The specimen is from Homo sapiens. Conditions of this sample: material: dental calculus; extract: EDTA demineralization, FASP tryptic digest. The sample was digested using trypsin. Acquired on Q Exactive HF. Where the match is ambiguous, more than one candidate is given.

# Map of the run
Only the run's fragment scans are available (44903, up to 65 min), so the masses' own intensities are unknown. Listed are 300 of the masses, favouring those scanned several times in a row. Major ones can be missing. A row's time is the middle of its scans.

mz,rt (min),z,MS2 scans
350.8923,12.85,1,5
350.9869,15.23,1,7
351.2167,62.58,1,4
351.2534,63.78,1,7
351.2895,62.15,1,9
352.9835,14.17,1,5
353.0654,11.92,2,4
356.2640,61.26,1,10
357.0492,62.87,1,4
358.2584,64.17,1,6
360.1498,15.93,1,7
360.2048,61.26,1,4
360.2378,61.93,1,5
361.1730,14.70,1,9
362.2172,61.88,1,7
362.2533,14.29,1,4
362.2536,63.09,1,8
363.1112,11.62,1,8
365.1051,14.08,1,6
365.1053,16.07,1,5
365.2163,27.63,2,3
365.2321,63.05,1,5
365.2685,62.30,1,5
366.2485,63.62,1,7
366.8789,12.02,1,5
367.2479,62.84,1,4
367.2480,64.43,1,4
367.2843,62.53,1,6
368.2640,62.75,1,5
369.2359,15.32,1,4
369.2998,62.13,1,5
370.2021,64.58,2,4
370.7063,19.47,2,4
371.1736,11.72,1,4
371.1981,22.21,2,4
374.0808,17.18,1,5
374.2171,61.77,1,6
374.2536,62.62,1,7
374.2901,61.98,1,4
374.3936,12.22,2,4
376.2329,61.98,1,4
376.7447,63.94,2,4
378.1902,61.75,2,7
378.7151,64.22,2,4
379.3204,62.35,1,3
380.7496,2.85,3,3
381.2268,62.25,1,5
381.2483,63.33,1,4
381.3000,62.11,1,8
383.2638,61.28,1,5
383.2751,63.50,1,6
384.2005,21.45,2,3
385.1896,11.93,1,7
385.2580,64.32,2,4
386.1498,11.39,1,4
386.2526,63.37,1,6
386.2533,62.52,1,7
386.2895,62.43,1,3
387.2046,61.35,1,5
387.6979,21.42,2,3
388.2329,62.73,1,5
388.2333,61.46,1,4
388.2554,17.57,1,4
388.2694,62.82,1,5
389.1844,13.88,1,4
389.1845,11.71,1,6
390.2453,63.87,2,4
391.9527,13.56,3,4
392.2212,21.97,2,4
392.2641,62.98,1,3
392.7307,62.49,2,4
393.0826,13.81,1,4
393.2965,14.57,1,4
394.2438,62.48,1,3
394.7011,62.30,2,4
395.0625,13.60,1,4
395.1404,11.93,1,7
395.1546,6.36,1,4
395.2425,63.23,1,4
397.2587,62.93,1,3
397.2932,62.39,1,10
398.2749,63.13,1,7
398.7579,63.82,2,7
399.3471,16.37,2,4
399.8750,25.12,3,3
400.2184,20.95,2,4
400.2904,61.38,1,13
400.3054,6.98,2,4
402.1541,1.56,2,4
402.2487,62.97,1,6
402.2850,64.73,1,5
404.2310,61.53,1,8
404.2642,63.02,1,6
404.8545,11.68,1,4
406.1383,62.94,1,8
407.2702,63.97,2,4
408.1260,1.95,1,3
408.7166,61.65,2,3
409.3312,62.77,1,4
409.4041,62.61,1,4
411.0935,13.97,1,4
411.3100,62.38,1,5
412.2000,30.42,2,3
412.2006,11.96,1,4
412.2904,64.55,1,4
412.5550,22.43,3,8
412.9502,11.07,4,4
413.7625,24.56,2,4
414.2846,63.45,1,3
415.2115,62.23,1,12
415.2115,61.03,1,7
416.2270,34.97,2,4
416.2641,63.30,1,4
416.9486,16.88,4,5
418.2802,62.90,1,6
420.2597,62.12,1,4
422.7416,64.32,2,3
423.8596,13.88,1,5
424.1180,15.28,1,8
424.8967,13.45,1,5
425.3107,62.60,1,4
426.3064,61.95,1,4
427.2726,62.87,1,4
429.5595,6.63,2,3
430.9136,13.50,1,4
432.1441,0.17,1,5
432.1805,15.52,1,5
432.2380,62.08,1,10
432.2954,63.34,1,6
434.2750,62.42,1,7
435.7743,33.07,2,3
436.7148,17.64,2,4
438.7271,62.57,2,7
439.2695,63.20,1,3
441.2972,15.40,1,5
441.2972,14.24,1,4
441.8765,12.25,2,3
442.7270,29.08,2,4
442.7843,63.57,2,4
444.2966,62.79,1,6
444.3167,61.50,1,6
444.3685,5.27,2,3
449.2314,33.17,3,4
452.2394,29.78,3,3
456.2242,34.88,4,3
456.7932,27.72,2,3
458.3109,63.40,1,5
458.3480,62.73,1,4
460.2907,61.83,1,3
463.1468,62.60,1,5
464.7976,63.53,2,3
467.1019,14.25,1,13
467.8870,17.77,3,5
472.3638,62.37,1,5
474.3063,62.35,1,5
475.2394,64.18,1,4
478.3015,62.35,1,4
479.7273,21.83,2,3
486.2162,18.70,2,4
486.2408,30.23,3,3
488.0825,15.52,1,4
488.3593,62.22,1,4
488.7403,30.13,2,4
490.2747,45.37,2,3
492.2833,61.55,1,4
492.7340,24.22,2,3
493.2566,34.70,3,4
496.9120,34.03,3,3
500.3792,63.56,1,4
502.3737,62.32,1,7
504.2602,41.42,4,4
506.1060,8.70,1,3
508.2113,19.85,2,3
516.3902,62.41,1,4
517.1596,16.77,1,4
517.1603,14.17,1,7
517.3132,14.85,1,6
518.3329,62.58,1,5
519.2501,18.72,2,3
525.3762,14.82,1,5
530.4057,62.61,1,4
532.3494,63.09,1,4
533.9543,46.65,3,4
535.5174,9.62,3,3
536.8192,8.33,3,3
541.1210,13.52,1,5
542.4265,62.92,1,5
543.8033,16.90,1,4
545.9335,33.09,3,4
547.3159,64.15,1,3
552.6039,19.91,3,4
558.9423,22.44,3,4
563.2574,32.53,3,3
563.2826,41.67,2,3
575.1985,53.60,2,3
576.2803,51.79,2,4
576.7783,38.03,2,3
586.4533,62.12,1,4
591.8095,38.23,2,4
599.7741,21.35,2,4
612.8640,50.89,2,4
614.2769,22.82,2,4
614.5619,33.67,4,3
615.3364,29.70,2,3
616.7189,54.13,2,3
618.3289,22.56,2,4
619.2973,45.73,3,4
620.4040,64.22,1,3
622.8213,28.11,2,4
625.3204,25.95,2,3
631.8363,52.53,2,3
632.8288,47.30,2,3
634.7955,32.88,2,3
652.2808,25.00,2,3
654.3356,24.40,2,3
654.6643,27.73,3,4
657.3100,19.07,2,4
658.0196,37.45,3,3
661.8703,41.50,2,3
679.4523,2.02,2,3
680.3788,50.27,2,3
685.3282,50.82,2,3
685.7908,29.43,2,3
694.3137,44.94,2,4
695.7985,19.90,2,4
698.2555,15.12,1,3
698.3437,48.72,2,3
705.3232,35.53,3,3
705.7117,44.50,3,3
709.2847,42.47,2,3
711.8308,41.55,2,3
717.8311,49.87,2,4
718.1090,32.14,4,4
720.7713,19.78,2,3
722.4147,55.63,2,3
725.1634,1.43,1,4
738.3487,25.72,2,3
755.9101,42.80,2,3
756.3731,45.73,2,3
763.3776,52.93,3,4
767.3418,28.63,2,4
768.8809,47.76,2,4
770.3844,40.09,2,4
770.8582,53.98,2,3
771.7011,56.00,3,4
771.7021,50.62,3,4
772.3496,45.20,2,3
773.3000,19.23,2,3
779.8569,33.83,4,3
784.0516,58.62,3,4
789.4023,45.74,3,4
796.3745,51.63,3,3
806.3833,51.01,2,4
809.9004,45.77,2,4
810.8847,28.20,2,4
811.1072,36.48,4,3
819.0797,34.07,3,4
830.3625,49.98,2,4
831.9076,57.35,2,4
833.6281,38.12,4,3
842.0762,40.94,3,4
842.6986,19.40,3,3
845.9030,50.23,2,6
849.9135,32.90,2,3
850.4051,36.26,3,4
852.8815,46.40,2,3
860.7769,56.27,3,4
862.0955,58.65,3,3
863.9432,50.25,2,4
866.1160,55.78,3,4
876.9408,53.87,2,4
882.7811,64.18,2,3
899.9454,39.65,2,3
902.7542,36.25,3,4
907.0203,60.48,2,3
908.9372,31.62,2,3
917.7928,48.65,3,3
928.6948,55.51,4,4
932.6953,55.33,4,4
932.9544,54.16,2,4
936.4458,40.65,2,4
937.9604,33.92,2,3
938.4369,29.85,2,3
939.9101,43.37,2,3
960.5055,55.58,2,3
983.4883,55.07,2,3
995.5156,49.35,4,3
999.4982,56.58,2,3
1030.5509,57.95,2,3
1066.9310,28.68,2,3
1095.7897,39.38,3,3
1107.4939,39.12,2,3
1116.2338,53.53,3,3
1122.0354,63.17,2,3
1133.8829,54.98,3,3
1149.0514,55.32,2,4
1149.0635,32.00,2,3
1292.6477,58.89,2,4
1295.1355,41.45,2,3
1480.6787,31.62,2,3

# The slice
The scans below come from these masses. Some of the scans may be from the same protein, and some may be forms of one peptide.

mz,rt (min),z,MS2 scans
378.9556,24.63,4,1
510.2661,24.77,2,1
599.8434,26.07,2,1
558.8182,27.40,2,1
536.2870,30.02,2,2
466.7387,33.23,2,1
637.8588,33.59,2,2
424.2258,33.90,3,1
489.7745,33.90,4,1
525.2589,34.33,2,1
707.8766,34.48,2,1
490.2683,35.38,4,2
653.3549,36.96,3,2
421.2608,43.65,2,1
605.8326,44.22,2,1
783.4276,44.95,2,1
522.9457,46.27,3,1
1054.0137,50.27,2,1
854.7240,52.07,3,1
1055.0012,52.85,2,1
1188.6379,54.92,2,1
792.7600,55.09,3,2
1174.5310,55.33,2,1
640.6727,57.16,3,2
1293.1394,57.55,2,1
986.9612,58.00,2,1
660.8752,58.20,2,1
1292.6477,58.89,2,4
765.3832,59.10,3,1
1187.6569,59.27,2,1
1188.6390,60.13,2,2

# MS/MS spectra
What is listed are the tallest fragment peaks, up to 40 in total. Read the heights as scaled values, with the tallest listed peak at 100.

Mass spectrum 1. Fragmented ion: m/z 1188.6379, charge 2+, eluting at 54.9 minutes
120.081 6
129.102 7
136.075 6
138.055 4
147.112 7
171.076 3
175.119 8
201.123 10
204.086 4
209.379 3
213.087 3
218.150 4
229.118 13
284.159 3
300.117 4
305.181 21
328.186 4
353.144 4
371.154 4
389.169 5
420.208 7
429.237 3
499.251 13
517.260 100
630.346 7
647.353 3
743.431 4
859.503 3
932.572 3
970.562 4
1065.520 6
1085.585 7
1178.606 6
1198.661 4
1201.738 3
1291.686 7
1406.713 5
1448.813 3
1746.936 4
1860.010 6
Ions assigned:
mz,ion
147.112,y1
218.150,y2
305.181,y3
420.208,y4
517.260,y5
630.346,y6
743.431,y7
970.562,y9
1085.585,y10
1198.661,y11
1448.813,y13
859.503,y16++
229.118,b2
328.186,b3
429.237,b4
1065.520,b10
1178.606,b11
1291.686,b12
1406.713,b13
1746.936,b16
1860.010,b17
129.102,y1-H2O
499.251,y5-H2O
201.123,a2
213.087,internal PD
300.117,internal PDS
371.154,internal PDSA
Putative peptide: DIVTN[+0.9840]N[+0.9840]GVIHLIDQVLIPDSAK - strong

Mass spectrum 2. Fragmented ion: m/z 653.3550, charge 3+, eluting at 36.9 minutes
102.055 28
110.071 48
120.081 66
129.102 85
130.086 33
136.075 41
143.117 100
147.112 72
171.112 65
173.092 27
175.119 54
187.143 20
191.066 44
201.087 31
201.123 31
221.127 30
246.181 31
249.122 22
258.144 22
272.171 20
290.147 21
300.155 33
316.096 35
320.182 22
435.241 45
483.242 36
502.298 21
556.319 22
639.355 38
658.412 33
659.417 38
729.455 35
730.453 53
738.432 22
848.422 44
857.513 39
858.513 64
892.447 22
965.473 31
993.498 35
Ions assigned:
mz,ion
175.119,y1
290.147,y2
502.298,y4
639.355,y5
320.182,y5++
738.432,y6
110.071,imm(H)
Putative peptide: IIHGN[+0.9840]QIATN[+0.9840]GVVHVIDR - very weak; or IIHGNQ[+0.9840]IATN[+0.9840]GVVHVIDR - very weak; or IIHGN[+0.9840]Q[+0.9840]IATNGVVHVIDR - very weak
Positional isomers that this scan does not fully resolve.

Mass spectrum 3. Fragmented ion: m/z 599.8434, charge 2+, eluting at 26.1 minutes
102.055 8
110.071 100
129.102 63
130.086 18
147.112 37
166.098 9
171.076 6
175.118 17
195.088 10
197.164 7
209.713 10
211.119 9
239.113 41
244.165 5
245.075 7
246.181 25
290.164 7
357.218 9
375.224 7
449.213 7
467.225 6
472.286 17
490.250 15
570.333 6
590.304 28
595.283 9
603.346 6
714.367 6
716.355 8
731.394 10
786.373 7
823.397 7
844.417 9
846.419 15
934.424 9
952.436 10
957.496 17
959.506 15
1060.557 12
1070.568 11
Ions assigned:
mz,ion
175.118,y1
472.286,y4
716.355,y6
844.417,y7
957.496,y8
102.055,imm(E)
Putative peptide: KLLQEDTPVR - strong

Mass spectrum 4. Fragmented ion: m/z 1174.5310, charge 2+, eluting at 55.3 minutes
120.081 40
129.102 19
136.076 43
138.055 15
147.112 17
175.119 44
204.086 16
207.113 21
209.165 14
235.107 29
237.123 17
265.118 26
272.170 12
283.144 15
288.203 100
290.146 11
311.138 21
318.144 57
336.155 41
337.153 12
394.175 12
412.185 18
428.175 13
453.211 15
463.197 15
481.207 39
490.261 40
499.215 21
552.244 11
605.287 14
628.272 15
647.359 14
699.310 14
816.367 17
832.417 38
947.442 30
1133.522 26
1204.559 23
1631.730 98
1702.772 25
Ions assigned:
mz,ion
175.119,y1
288.203,y2
490.261,y4
605.287,y5
832.417,y7
947.442,y8
1133.522,y9
1204.559,y10
1631.730,y14
816.367,y14++
1702.772,y15
235.107,b2
336.155,b3
499.215,b4
318.144,b3-H2O
481.207,b4-H2O
628.272,b5-H2O
699.310,b6-H2O
207.113,a2
237.123,internal TY-CO
265.118,internal TY
283.144,internal YF-CO
311.138,internal YF
394.175,internal FTY-H2O
412.185,internal FTY
428.175,internal PSNE
120.081,imm(F)
136.076,imm(Y)
Putative peptide: SFTYFAPSNEAWDNLDSDIR - very strong

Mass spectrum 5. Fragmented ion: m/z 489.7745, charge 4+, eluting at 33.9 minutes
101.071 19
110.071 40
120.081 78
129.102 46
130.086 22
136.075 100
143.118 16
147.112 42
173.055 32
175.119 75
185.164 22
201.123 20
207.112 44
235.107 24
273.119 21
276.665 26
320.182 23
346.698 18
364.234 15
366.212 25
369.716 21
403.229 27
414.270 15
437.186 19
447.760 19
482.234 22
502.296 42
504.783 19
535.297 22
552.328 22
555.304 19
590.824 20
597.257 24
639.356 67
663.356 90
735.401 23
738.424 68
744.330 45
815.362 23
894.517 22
Ions assigned:
mz,ion
175.119,y1
403.229,y3
502.296,y4
639.356,y5
320.182,y5++
738.424,y6
369.716,y6++
894.517,y8
447.760,y8++
504.783,y9++
555.304,y10++
590.824,y11++
364.234,b3
535.297,b5
663.356,b6
273.119,y2-NH3
437.186,internal HGNQ
101.071,imm(Q)
110.071,imm(H)
Putative peptide: IIHGNQIATNGVVHVIDR - very strong

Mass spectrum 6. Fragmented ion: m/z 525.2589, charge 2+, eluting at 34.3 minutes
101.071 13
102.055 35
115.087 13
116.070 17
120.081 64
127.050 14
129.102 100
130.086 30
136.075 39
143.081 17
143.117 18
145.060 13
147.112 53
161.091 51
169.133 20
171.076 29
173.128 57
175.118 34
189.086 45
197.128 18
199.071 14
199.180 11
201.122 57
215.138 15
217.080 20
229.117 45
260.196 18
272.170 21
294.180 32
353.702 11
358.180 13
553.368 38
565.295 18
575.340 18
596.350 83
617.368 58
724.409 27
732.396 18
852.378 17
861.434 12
Ions assigned:
mz,ion
147.112,y1
260.196,y2
617.368,y5
732.396,y6
861.434,y7
189.086,b2
129.102,y1-H2O
130.086,y1-NH3
553.368,y5-CH4SO
171.076,b2-H2O
161.091,a2
358.180,internal PLM[+15.9949]
Putative peptide: TSQ[+0.9840]DPLM[+15.9949]IK - moderate; or TSQ[+0.9840]DP[+15.9949]LMIK - very weak
Positional isomers that this scan does not fully resolve.

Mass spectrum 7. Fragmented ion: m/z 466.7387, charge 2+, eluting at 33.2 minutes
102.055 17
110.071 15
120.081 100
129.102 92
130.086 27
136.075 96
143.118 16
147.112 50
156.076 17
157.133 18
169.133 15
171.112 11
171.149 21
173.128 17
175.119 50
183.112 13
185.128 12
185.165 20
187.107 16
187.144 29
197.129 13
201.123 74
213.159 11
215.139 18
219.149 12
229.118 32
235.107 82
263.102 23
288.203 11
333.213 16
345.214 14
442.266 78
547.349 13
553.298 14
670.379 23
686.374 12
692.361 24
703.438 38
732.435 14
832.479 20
Ions assigned:
mz,ion
147.112,y1
345.214,y3
442.266,y4
670.379,y6
263.102,b2
129.102,y1-H2O
130.086,y1-NH3
553.298,y5-H2O
235.107,a2
120.081,imm(F)
Putative peptide: DFVQ[+0.9840]PPTK - strong

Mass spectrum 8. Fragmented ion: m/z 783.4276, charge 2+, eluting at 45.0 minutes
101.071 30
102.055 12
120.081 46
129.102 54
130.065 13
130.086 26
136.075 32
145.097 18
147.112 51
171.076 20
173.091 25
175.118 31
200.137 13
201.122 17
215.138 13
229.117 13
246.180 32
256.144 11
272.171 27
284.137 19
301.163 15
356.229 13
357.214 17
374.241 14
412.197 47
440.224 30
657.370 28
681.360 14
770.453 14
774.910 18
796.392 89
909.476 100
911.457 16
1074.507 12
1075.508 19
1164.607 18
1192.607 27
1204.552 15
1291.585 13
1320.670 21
Ions assigned:
mz,ion
147.112,y1
246.180,y2
374.241,y3
657.370,y5
770.453,y6
440.224,b4
681.360,b6
796.392,b7
909.476,b8
1192.607,b10
1320.670,b11
129.102,y1-H2O
130.086,y1-NH3
356.229,y3-H2O
357.214,y3-NH3
1164.607,a10
774.910,prec-NH3++
201.122,internal DL-CO
229.117,internal DL
256.144,internal PW-CO
284.137,internal PW
412.197,internal PWQ
101.071,imm(Q)
Putative peptide: RAPDLQDLPWQVK - very strong

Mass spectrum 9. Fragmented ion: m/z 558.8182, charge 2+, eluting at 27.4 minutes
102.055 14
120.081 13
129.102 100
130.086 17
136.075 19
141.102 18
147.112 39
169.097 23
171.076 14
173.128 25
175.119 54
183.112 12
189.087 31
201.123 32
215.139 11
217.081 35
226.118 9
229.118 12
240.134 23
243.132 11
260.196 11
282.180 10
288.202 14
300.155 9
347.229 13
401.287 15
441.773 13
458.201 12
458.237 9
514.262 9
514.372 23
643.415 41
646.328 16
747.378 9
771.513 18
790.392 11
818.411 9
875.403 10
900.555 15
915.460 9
Ions assigned:
mz,ion
175.119,y1
288.202,y2
401.287,y3
514.372,y4
643.415,y5
771.513,y6
900.555,y7
217.081,b2
441.773,y7-H2O++
189.087,a2
102.055,imm(E)
Putative peptide: SEEKEILIR - very strong

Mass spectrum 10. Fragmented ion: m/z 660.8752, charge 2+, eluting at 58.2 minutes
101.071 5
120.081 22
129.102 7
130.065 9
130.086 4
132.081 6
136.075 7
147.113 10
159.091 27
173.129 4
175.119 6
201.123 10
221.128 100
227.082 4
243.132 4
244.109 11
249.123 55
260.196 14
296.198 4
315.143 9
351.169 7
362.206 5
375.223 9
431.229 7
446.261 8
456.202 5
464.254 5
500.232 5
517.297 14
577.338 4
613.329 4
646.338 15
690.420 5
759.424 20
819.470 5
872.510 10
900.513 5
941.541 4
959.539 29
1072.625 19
Ions assigned:
mz,ion
147.113,y1
260.196,y2
375.223,y3
446.261,y4
517.297,y5
646.338,y6
759.424,y7
872.510,y8
959.539,y9
1072.625,y10
249.123,b2
362.206,b3
129.102,y1-H2O
130.086,y1-NH3
431.229,b4-H2O
221.128,a2
173.129,internal LS-CO
201.123,internal LS
243.132,internal LE
120.081,imm(F)
Putative peptide: TFLSLLEAADLK - very strong

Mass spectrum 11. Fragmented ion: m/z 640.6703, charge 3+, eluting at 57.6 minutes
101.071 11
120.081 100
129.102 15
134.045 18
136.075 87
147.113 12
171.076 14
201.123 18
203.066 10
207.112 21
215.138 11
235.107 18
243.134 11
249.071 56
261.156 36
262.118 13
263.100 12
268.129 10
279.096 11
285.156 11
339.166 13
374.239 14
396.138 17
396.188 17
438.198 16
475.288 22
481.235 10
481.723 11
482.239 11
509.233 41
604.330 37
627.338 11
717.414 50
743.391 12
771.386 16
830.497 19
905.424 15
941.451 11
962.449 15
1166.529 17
Ions assigned:
mz,ion
147.113,y1
261.156,y3
374.239,y4
475.288,y5
604.330,y6
717.414,y7
830.497,y8
627.338,b6
905.424,b8
962.449,b9
129.102,a2
101.071,imm(Q)
136.075,imm(Y)
Putative peptide: VGLN[+0.9840]ELYN[+0.9840]GQILETIGGK - strong

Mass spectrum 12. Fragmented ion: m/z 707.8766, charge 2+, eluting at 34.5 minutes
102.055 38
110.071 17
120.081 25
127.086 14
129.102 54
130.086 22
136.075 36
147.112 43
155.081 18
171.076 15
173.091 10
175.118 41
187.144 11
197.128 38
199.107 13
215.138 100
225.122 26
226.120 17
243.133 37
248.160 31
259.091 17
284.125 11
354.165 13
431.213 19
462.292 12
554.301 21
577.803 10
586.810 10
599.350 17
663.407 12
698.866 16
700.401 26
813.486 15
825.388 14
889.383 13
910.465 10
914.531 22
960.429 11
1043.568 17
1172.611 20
Ions assigned:
mz,ion
147.112,y1
248.160,y2
462.292,y4
599.350,y5
700.401,y6
813.486,y7
914.531,y8
1043.568,y9
1172.611,y10
586.810,y10++
243.133,b2
129.102,y1-H2O
130.086,y1-NH3
577.803,y10-H2O++
225.122,b2-H2O
354.165,b3-H2O
102.055,a1
215.138,a2
698.866,prec-H2O++
259.091,internal EE
110.071,imm(H)
Putative peptide: ELEETLTHTITK - very strong

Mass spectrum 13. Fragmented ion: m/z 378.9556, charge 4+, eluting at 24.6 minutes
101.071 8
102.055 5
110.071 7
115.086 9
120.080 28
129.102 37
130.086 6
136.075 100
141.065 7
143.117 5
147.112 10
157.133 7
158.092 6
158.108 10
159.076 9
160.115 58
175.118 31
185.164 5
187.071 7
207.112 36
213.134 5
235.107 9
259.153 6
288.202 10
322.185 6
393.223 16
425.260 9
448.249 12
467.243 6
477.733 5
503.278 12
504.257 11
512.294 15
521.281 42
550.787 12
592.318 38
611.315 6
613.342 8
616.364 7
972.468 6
Ions assigned:
mz,ion
175.118,y1
288.202,y2
425.260,y3
213.134,y3++
512.294,y4
613.342,y5
972.468,y8
550.787,y9++
467.243,y12+++
158.092,y1-NH3
477.733,y8-H2O++
143.117,a2
102.055,imm(E)
110.071,imm(H)
Putative peptide: IGEIKEETTSHLR - very strong

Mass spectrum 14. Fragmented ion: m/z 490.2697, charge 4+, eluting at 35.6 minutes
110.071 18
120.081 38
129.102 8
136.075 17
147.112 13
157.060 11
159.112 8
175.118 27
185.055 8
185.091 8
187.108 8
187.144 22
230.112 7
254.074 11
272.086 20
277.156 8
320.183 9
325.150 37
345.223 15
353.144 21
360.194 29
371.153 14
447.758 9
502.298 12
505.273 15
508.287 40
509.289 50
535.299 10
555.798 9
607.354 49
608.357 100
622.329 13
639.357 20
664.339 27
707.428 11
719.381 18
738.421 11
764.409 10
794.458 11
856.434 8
Against scan 5, this peptide measures about 1.98 Da heavier. The peaks in common include scan 5's b5, y1, y4, y5, y5++, y6 and y8++.
Ions assigned:
mz,ion
175.118,y1
502.298,y4
639.357,y5
320.183,y5++
738.421,y6
447.758,y8++
505.273,y9++
555.798,y10++
535.299,b5
664.339,b6
622.329,y5-NH3
110.071,imm(H)
Putative peptide: IIHGNQ[+0.9840]IATN[+0.9840]GVVHVIDR - moderate; or IIHGNQIATN[+0.9840]GVVHVIDR via the M+1 peak - very weak; or IIHGN[+0.9840]QIATN[+0.9840]GVVHVIDR - very weak

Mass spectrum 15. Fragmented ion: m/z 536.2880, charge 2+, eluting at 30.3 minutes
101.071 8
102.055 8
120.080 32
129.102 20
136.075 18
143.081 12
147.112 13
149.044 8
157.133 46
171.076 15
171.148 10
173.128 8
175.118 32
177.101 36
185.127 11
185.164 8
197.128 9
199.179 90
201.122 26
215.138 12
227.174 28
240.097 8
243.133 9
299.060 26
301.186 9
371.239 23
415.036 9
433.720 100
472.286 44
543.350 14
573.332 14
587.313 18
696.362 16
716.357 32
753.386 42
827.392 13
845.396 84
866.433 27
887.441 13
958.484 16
Against scan 3, the neutral mass is about 127.11 Da lighter. Recurring here: that scan's y1, y4 and y6.
Ions assigned:
mz,ion
175.118,y1
371.239,y3
472.286,y4
587.313,y5
716.357,y6
845.396,y7
958.484,y8
227.174,b2
827.392,y7-H2O
199.179,a2
102.055,imm(E)
Putative peptide: LLQ[+0.9840]EDTPVR - very strong

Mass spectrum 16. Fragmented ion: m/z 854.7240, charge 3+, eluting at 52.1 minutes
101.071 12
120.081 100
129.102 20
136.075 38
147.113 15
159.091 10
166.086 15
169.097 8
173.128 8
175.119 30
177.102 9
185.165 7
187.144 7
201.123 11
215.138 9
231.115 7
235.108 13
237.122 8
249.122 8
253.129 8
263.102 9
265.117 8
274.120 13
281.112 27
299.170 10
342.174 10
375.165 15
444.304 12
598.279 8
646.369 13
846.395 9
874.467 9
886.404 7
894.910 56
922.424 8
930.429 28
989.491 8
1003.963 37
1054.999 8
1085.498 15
Ions assigned:
mz,ion
175.119,y1
444.304,y3
646.369,y5
874.467,y7
989.491,y8
846.395,y14++
894.910,y15++
930.429,y16++
1003.963,y17++
1085.498,y18++
886.404,y15-NH3++
274.120,b3-H2O
375.165,b4-H2O
169.097,internal AP
231.115,internal FT-H2O
235.108,internal SF
237.122,internal TY-CO
249.122,internal FT
265.117,internal TY
120.081,imm(F)
136.075,imm(Y)
159.091,imm(W)
Putative peptide: GSFTYFAPSNEAWDN[+0.9840]LDSDIRR - moderate; or GSFTYFAPSN[+0.9840]EAWDNLDSDIRR - very weak
Positional isomers that this scan does not fully resolve.

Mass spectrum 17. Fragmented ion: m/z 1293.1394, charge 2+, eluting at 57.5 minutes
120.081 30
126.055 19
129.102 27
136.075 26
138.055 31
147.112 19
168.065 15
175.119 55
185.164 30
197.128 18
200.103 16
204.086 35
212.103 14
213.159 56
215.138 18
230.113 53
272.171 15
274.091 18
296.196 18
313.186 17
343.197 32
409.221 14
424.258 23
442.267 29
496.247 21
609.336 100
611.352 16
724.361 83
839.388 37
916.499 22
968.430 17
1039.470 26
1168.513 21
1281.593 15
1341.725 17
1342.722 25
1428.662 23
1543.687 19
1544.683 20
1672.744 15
Ions assigned:
mz,ion
175.119,y1
409.221,y3
496.247,y4
609.336,y5
724.361,y6
839.388,y7
968.430,y8
1039.470,y9
1168.513,y10
1281.593,y11
1428.662,y12
1543.687,y13
1672.744,y14
213.159,b2
442.267,b4
296.196,b3-H2O
424.258,b4-H2O
185.164,a2
197.128,internal LT-H2O
212.103,internal TQ-H2O
215.138,internal LT
230.113,internal TQ
343.197,internal LTQ
120.081,imm(F)
1544.683,y13 M+1
Putative peptide: VLTQIGTSIQ[+0.9840]DFIEAEDDLSSFR - moderate; or VLTQIGTSIQDFIEAEDDLSSFR via the M+1 peak - very weak
Either deamidation, or the instrument picked a heavier isotope.

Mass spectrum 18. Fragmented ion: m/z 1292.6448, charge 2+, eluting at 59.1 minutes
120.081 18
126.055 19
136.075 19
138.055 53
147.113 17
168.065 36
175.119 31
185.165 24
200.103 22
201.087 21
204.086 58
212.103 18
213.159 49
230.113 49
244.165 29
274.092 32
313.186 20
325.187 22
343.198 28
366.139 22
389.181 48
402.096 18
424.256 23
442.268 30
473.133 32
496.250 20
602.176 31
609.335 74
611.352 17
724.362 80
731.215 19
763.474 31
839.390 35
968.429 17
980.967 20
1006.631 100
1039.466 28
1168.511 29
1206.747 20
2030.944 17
Ions assigned:
mz,ion
175.119,y1
496.250,y4
609.335,y5
724.362,y6
839.390,y7
968.429,y8
1039.466,y9
1168.511,y10
213.159,b2
442.268,b4
424.256,b4-H2O
185.165,a2
325.187,internal LTQ-H2O
343.198,internal LTQ
120.081,imm(F)
Putative peptide: VLTQIGTSIQDFIEAEDDLSSFR - strong

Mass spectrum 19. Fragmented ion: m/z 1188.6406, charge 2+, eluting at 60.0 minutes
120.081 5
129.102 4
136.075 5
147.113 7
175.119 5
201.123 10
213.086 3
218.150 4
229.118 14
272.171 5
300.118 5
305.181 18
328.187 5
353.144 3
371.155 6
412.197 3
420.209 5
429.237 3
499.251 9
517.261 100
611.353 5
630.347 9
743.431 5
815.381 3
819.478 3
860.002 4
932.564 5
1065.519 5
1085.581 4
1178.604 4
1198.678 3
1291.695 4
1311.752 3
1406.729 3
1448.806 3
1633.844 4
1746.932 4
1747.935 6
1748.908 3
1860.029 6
The same precursor as scan 1, but 5 min later. Recurring here: scan 1's y3, y4, y5, y6, y7, y10, y11 and y13.
Ions assigned:
mz,ion
147.113,y1
218.150,y2
305.181,y3
420.209,y4
517.261,y5
630.347,y6
743.431,y7
1085.581,y10
1198.678,y11
1311.752,y12
1448.806,y13
229.118,b2
328.187,b3
429.237,b4
815.381,b8
1065.519,b10
1178.604,b11
1291.695,b12
1406.729,b13
1633.844,b15
1746.932,b16
1860.029,b17
129.102,y1-H2O
499.251,y5-H2O
201.123,a2
213.086,internal PD
300.118,internal PDS
371.155,internal PDSA
1747.935,b16 M+1
Putative peptide: DIVTN[+0.9840]N[+0.9840]GVIHLIDQVLIPDSAK - strong

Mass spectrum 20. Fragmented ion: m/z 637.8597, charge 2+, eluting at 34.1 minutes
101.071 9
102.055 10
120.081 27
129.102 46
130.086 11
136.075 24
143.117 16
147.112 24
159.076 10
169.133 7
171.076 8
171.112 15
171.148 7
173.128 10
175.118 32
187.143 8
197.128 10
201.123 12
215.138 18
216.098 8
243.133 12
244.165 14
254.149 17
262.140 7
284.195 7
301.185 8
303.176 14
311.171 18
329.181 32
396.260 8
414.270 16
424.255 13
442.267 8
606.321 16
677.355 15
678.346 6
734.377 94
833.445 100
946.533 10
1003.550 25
Ions assigned:
mz,ion
175.118,y1
303.176,y2
606.321,y5
677.355,y6
734.377,y7
833.445,y8
946.533,y9
1003.550,y10
159.076,b2
329.181,b4
442.267,b5
254.149,b3-H2O
311.171,b4-H2O
424.255,b5-H2O
244.165,a3
301.185,a4
414.270,a5
143.117,internal LG-CO
171.112,internal LG
187.143,internal TL-CO
197.128,internal TL-H2O
215.138,internal TL
284.195,internal LGI
101.071,imm(Q)
Putative peptide: GTLGIVGATTTQR - very strong

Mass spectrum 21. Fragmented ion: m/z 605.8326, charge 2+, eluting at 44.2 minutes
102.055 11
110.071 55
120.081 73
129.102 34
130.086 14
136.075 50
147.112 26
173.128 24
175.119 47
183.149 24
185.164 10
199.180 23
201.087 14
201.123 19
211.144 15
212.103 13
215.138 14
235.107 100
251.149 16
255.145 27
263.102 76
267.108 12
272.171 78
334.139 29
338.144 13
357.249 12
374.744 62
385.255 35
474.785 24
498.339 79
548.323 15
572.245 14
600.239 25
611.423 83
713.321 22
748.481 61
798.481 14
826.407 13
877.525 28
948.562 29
Ions assigned:
mz,ion
175.119,y1
272.171,y2
385.255,y3
498.339,y4
611.423,y5
748.481,y6
374.744,y6++
877.525,y7
948.562,y8
474.785,y8++
548.323,y9++
263.102,b2
334.139,b3
600.239,b5
713.321,b6
826.407,b7
255.145,y2-NH3
235.107,a2
572.245,a5
183.149,internal IP-CO
201.087,internal AE
211.144,internal IP
251.149,internal HL
267.108,internal EH
338.144,internal AEH
102.055,imm(E)
110.071,imm(H)
120.081,imm(F)
Putative peptide: DFAEHLLIPR - very strong

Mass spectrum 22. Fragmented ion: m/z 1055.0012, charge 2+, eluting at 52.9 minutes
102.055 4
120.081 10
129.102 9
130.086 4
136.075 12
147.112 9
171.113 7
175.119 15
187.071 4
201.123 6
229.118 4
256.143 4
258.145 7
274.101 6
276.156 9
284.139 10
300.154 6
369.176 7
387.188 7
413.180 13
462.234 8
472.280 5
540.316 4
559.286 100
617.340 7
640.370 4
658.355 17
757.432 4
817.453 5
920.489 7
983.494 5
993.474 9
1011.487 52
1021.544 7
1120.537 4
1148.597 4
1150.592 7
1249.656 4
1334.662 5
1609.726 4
Ions assigned:
mz,ion
147.112,y1
276.156,y2
462.234,y3
559.286,y4
658.355,y5
757.432,y6
920.489,y7
1148.597,y9
1334.662,y11
1609.726,y13
171.113,b2
300.154,b3
387.188,b4
129.102,y1-H2O
130.086,y1-NH3
258.145,y2-H2O
369.176,b4-H2O
187.071,internal GQ[+0.9840]
201.123,internal SL
229.118,internal LD
256.143,internal PW-CO
274.101,internal GQ[+0.9840]S
284.139,internal PW
413.180,internal PWE
102.055,imm(E)
136.075,imm(Y)
Putative peptide: LGQ[+0.9840]SLDC[+57.0215]N[+0.9840]AEVYVVPWEK - very strong

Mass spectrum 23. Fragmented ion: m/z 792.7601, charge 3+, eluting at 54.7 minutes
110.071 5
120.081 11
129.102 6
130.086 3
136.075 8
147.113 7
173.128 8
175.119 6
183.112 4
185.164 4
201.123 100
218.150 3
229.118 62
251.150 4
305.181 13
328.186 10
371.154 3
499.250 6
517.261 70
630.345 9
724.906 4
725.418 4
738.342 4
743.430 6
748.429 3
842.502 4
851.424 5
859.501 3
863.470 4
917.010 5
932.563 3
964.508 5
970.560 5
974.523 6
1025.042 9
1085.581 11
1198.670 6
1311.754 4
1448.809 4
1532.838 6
Same neutral mass as scan 1, at another charge and at about the same time. The peaks in common include scan 1's y5, y6, y7, y9, y10, y11, y13 and y16++.
Ions assigned:
mz,ion
147.113,y1
218.150,y2
305.181,y3
517.261,y5
630.345,y6
743.430,y7
842.502,y8
970.560,y9
1085.581,y10
1198.670,y11
1311.754,y12
1448.809,y13
724.906,y13++
859.501,y16++
917.010,y17++
974.523,y18++
1025.042,y19++
229.118,b2
328.186,b3
129.102,y1-H2O
130.086,y1-NH3
499.250,y5-H2O
725.418,y7-H2O
201.123,a2
251.150,internal IH
371.154,internal PDSA
110.071,imm(H)
Putative peptide: DIVTN[+0.9840]N[+0.9840]GVIHLIDQVLIPDSAK - very strong

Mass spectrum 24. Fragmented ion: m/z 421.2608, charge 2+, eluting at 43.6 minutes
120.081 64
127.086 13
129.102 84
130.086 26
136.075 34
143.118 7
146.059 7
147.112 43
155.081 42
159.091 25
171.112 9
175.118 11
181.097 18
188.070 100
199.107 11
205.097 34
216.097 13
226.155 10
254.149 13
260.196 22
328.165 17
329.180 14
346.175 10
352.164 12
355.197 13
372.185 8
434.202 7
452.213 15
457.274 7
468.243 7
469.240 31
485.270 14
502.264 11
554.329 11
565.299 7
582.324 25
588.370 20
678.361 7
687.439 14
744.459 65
Ions assigned:
mz,ion
147.112,y1
260.196,y2
588.370,y5
687.439,y6
744.459,y7
155.081,b2
254.149,b3
355.197,b4
469.240,b5
582.324,b6
129.102,y1-H2O
130.086,y1-NH3
452.213,b5-NH3
565.299,b6-NH3
127.086,a2
226.155,a3
554.329,a6
329.180,internal TNI
372.185,internal GVTN
Putative peptide: PGVTNILK - very strong

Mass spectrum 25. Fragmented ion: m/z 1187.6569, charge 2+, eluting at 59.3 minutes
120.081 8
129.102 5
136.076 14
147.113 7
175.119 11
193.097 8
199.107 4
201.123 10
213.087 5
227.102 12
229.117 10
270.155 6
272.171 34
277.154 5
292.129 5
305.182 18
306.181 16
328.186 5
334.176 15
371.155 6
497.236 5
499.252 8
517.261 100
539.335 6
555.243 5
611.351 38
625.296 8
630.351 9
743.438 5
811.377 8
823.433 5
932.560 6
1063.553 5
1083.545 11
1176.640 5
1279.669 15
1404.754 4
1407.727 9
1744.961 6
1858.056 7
Compared with scan 23, this peptide measures about 1.96 Da lighter. Recurring here: scan 23's b2, b3, y1, y3, y5, y6 and y7.
Ions assigned:
mz,ion
147.113,y1
305.182,y3
517.261,y5
630.351,y6
743.438,y7
229.117,b2
328.186,b3
1063.553,b10
1176.640,b11
1404.754,b13
1744.961,b16
1858.056,b17
129.102,y1-H2O
499.252,y5-H2O
201.123,a2
213.087,internal PD
371.155,internal PDSA
Putative peptide: DIVTNNGVIHLIDQVLIPDSAK - strong

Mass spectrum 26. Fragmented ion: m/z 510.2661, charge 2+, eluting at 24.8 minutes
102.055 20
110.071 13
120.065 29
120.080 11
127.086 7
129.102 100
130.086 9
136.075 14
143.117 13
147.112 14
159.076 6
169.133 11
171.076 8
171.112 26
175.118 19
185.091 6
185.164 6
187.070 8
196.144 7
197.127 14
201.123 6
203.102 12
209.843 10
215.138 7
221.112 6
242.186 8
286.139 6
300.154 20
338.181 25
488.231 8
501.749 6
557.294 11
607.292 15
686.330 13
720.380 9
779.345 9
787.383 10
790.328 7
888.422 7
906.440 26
Ions assigned:
mz,ion
120.065,y1
221.112,y2
607.292,y5
720.380,y6
906.440,y8
171.112,b2
300.154,b3
102.055,y1-H2O
203.102,y2-H2O
888.422,y8-H2O
143.117,a2
501.749,prec-NH3++
488.231,internal KEET
Putative peptide: IGEIKEETT - very strong

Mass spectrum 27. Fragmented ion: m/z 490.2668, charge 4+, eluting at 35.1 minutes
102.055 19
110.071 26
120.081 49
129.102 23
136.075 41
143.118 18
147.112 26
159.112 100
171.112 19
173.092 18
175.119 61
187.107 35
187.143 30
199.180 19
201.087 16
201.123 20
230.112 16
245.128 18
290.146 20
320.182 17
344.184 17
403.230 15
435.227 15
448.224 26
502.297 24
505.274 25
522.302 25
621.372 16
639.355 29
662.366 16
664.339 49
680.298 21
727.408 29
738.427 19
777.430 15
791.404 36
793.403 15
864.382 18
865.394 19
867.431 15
Relative to scan 5, this peptide measures about 1.97 Da heavier. Recurring here: scan 5's y1, y3, y4, y5, y5++ and y6.
Ions assigned:
mz,ion
175.119,y1
290.146,y2
403.230,y3
502.297,y4
639.355,y5
320.182,y5++
738.427,y6
505.274,y9++
664.339,b6
777.430,b7
199.180,a2
110.071,imm(H)
Putative peptide: IIHGN[+0.9840]QIATN[+0.9840]GVVHVIDR - weak; or IIHGNQ[+0.9840]IATN[+0.9840]GVVHVIDR - weak
Positional isomers that this scan does not fully resolve.

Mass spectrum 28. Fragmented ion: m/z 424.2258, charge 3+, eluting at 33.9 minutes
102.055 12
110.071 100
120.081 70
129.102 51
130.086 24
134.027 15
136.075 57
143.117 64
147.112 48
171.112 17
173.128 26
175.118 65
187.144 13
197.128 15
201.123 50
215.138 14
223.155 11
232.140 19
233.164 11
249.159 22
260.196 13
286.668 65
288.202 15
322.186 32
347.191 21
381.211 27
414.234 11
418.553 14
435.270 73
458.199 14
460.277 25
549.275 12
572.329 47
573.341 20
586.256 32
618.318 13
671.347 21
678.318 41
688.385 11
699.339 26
Ions assigned:
mz,ion
175.118,y1
322.186,y2
435.270,y3
572.329,y4
286.668,y4++
381.211,y10+++
458.199,b4
586.256,b6
699.339,b7
102.055,a1
671.347,a7
418.553,prec-NH3+++
110.071,imm(H)
120.081,imm(F)
Putative peptide: Q[+0.9840]GRN[+0.9840]GAIHIFR - strong

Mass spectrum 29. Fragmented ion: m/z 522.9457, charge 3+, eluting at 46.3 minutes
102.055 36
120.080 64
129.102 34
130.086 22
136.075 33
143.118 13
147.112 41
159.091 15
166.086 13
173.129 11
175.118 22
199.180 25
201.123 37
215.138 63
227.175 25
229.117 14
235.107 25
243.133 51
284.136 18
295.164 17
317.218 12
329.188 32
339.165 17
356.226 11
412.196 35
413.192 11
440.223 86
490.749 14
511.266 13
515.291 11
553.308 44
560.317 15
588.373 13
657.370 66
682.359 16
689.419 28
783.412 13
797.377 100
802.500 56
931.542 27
Relative to scan 8, this peptide measures about 0.97 Da heavier. The peaks in common include scan 8's b4, y1 and y5. Shifted by that mass: that scan's b7 to 797.377.
Ions assigned:
mz,ion
147.112,y1
560.317,y4
657.370,y5
329.188,y5++
440.223,b4
553.308,b5
797.377,b7
129.102,y1-H2O
130.086,y1-NH3
356.226,y3-H2O
412.196,internal PWQ
511.266,internal PWQV
159.091,imm(W)
Putative peptide: RAPDLQ[+0.9840]DLPWQVK - very strong

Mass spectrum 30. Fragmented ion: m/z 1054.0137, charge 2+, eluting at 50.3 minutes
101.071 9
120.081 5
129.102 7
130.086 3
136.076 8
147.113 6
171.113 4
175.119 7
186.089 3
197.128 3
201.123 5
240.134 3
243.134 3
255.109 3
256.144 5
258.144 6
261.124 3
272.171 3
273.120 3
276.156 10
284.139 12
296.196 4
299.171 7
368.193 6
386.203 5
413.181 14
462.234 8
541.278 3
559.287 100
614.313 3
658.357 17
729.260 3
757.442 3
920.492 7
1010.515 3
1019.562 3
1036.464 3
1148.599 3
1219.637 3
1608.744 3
Against scan 22, the neutral mass is about 1.97 Da lighter. Shared peaks include that scan's b2, y1, y2, y3, y4, y5, y7 and y9.
Ions assigned:
mz,ion
147.113,y1
276.156,y2
462.234,y3
559.287,y4
658.357,y5
920.492,y7
1019.562,y8
1148.599,y9
1219.637,y10
1608.744,y13
171.113,b2
299.171,b3
386.203,b4
614.313,b6
129.102,y1-H2O
130.086,y1-NH3
258.144,y2-H2O
541.278,y4-H2O
368.193,b4-H2O
186.089,internal GQ
197.128,internal VP
201.123,internal SL
255.109,internal GQS-H2O
256.144,internal PW-CO
273.120,internal GQS
284.139,internal PW
296.196,internal VVP
413.181,internal PWE
101.071,imm(Q)
136.076,imm(Y)
Putative peptide: LGQSLDC[+57.0215]NAEVYVVPWEK - very strong

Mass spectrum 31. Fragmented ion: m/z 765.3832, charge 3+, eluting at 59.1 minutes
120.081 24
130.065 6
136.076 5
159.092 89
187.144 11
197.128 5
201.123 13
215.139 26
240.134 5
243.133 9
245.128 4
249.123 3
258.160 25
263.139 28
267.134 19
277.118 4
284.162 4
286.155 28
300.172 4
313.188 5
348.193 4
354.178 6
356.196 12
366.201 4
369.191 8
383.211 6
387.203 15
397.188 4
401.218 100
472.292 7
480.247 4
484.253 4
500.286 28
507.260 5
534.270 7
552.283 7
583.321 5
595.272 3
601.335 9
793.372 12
Ions assigned: none
Putative peptide: none found

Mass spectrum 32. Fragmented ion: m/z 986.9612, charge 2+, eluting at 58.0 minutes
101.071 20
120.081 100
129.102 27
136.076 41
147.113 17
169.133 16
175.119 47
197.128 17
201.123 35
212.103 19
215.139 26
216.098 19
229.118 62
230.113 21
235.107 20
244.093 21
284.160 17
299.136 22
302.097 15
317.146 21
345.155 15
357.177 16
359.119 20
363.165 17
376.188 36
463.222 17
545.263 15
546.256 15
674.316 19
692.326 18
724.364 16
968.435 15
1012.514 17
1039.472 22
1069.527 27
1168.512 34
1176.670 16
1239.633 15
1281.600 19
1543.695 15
Compared with scan 18, the neutral mass is about 611.37 Da lighter. Shared peaks include scan 18's y1, y6, y8, y9 and y10.
Ions assigned:
mz,ion
175.119,y1
724.364,y6
968.435,y8
1039.472,y9
1168.512,y10
1281.600,y11
1543.695,y13
545.263,b5
692.326,b6
284.160,b3-H2O
674.316,b6-H2O
357.177,internal IQD
376.188,internal DFI
101.071,imm(Q)
120.081,imm(F)
Putative peptide: TSIQDFIEAEDDLSSFR - very strong

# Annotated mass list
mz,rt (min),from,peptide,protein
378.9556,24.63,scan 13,IGEIKEETTSHLR,a variant or close relative of KNG1
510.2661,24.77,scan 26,IGEIKEETT,KNG1
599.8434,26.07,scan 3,KLLQEDTPVR,a variant or close relative of POSTN
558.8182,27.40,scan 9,SEEKEILIR,POSTN
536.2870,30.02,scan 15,LLQ[+0.9840]EDTPVR,a variant or close relative of POSTN
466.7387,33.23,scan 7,DFVQ[+0.9840]PPTK,KNG1
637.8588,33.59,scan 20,GTLGIVGATTTQR,POSTN
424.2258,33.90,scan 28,Q[+0.9840]GRN[+0.9840]GAIHIFR,POSTN
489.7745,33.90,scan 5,IIHGNQIATNGVVHVIDR,POSTN
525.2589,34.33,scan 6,TSQ[+0.9840]DPLM[+15.9949]IK (site uncertain),PROZ
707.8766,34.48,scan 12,ELEETLTHTITK,KNG1
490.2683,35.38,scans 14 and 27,IIHGNQ[+0.9840]IATN[+0.9840]GVVHVIDR (modification uncertain),POSTN
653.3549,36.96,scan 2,IIHGN[+0.9840]QIATN[+0.9840]GVVHVIDR (only a guess),"POSTN, if the peptide is right"
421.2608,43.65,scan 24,PGVTNILK,POSTN
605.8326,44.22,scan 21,DFAEHLLIPR,PROZ
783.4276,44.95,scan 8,RAPDLQDLPWQVK,PROZ
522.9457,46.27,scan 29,RAPDLQ[+0.9840]DLPWQVK,PROZ
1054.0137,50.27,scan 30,LGQSLDC[+57.0215]NAEVYVVPWEK,KNG1
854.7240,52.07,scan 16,GSFTYFAPSNEAWDN[+0.9840]LDSDIRR (site uncertain),POSTN
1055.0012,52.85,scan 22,LGQ[+0.9840]SLDC[+57.0215]N[+0.9840]AEVYVVPWEK,KNG1
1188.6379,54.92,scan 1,DIVTN[+0.9840]N[+0.9840]GVIHLIDQVLIPDSAK,POSTN
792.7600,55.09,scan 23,DIVTN[+0.9840]N[+0.9840]GVIHLIDQVLIPDSAK,POSTN
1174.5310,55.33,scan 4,SFTYFAPSNEAWDNLDSDIR,POSTN
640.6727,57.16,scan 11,VGLN[+0.9840]ELYN[+0.9840]GQILETIGGK,POSTN
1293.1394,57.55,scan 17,VLTQIGTSIQ[+0.9840]DFIEAEDDLSSFR (uncertain),POSTN
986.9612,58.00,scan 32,TSIQDFIEAEDDLSSFR,POSTN
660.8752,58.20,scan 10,TFLSLLEAADLK,POSTN
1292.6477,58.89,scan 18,VLTQIGTSIQDFIEAEDDLSSFR,POSTN
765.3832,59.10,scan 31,unknown,-
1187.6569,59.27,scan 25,DIVTNNGVIHLIDQVLIPDSAK,POSTN
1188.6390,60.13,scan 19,DIVTN[+0.9840]N[+0.9840]GVIHLIDQVLIPDSAK,POSTN

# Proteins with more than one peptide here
- Scans 1, 3, 4, 5, 9, 10, 11, 14, 15, 16, 17, 18, 19, 20, 23, 24, 25, 27, 28 and 32: 14 peptides of Periostin (POSTN, Q15063) or of its close relatives. Scan 2 may belong here too.
- Scans 6, 8, 21 and 29: 3 peptides of Vitamin K-dependent protein Z (PROZ, P22891). These scans cover residues 181-193, 235-243 and 286-295 of its 400 residues.
- Scans 7, 12, 13, 22, 26 and 30: 5 peptides of Kininogen-1 (KNG1, P01042) or of its close relatives.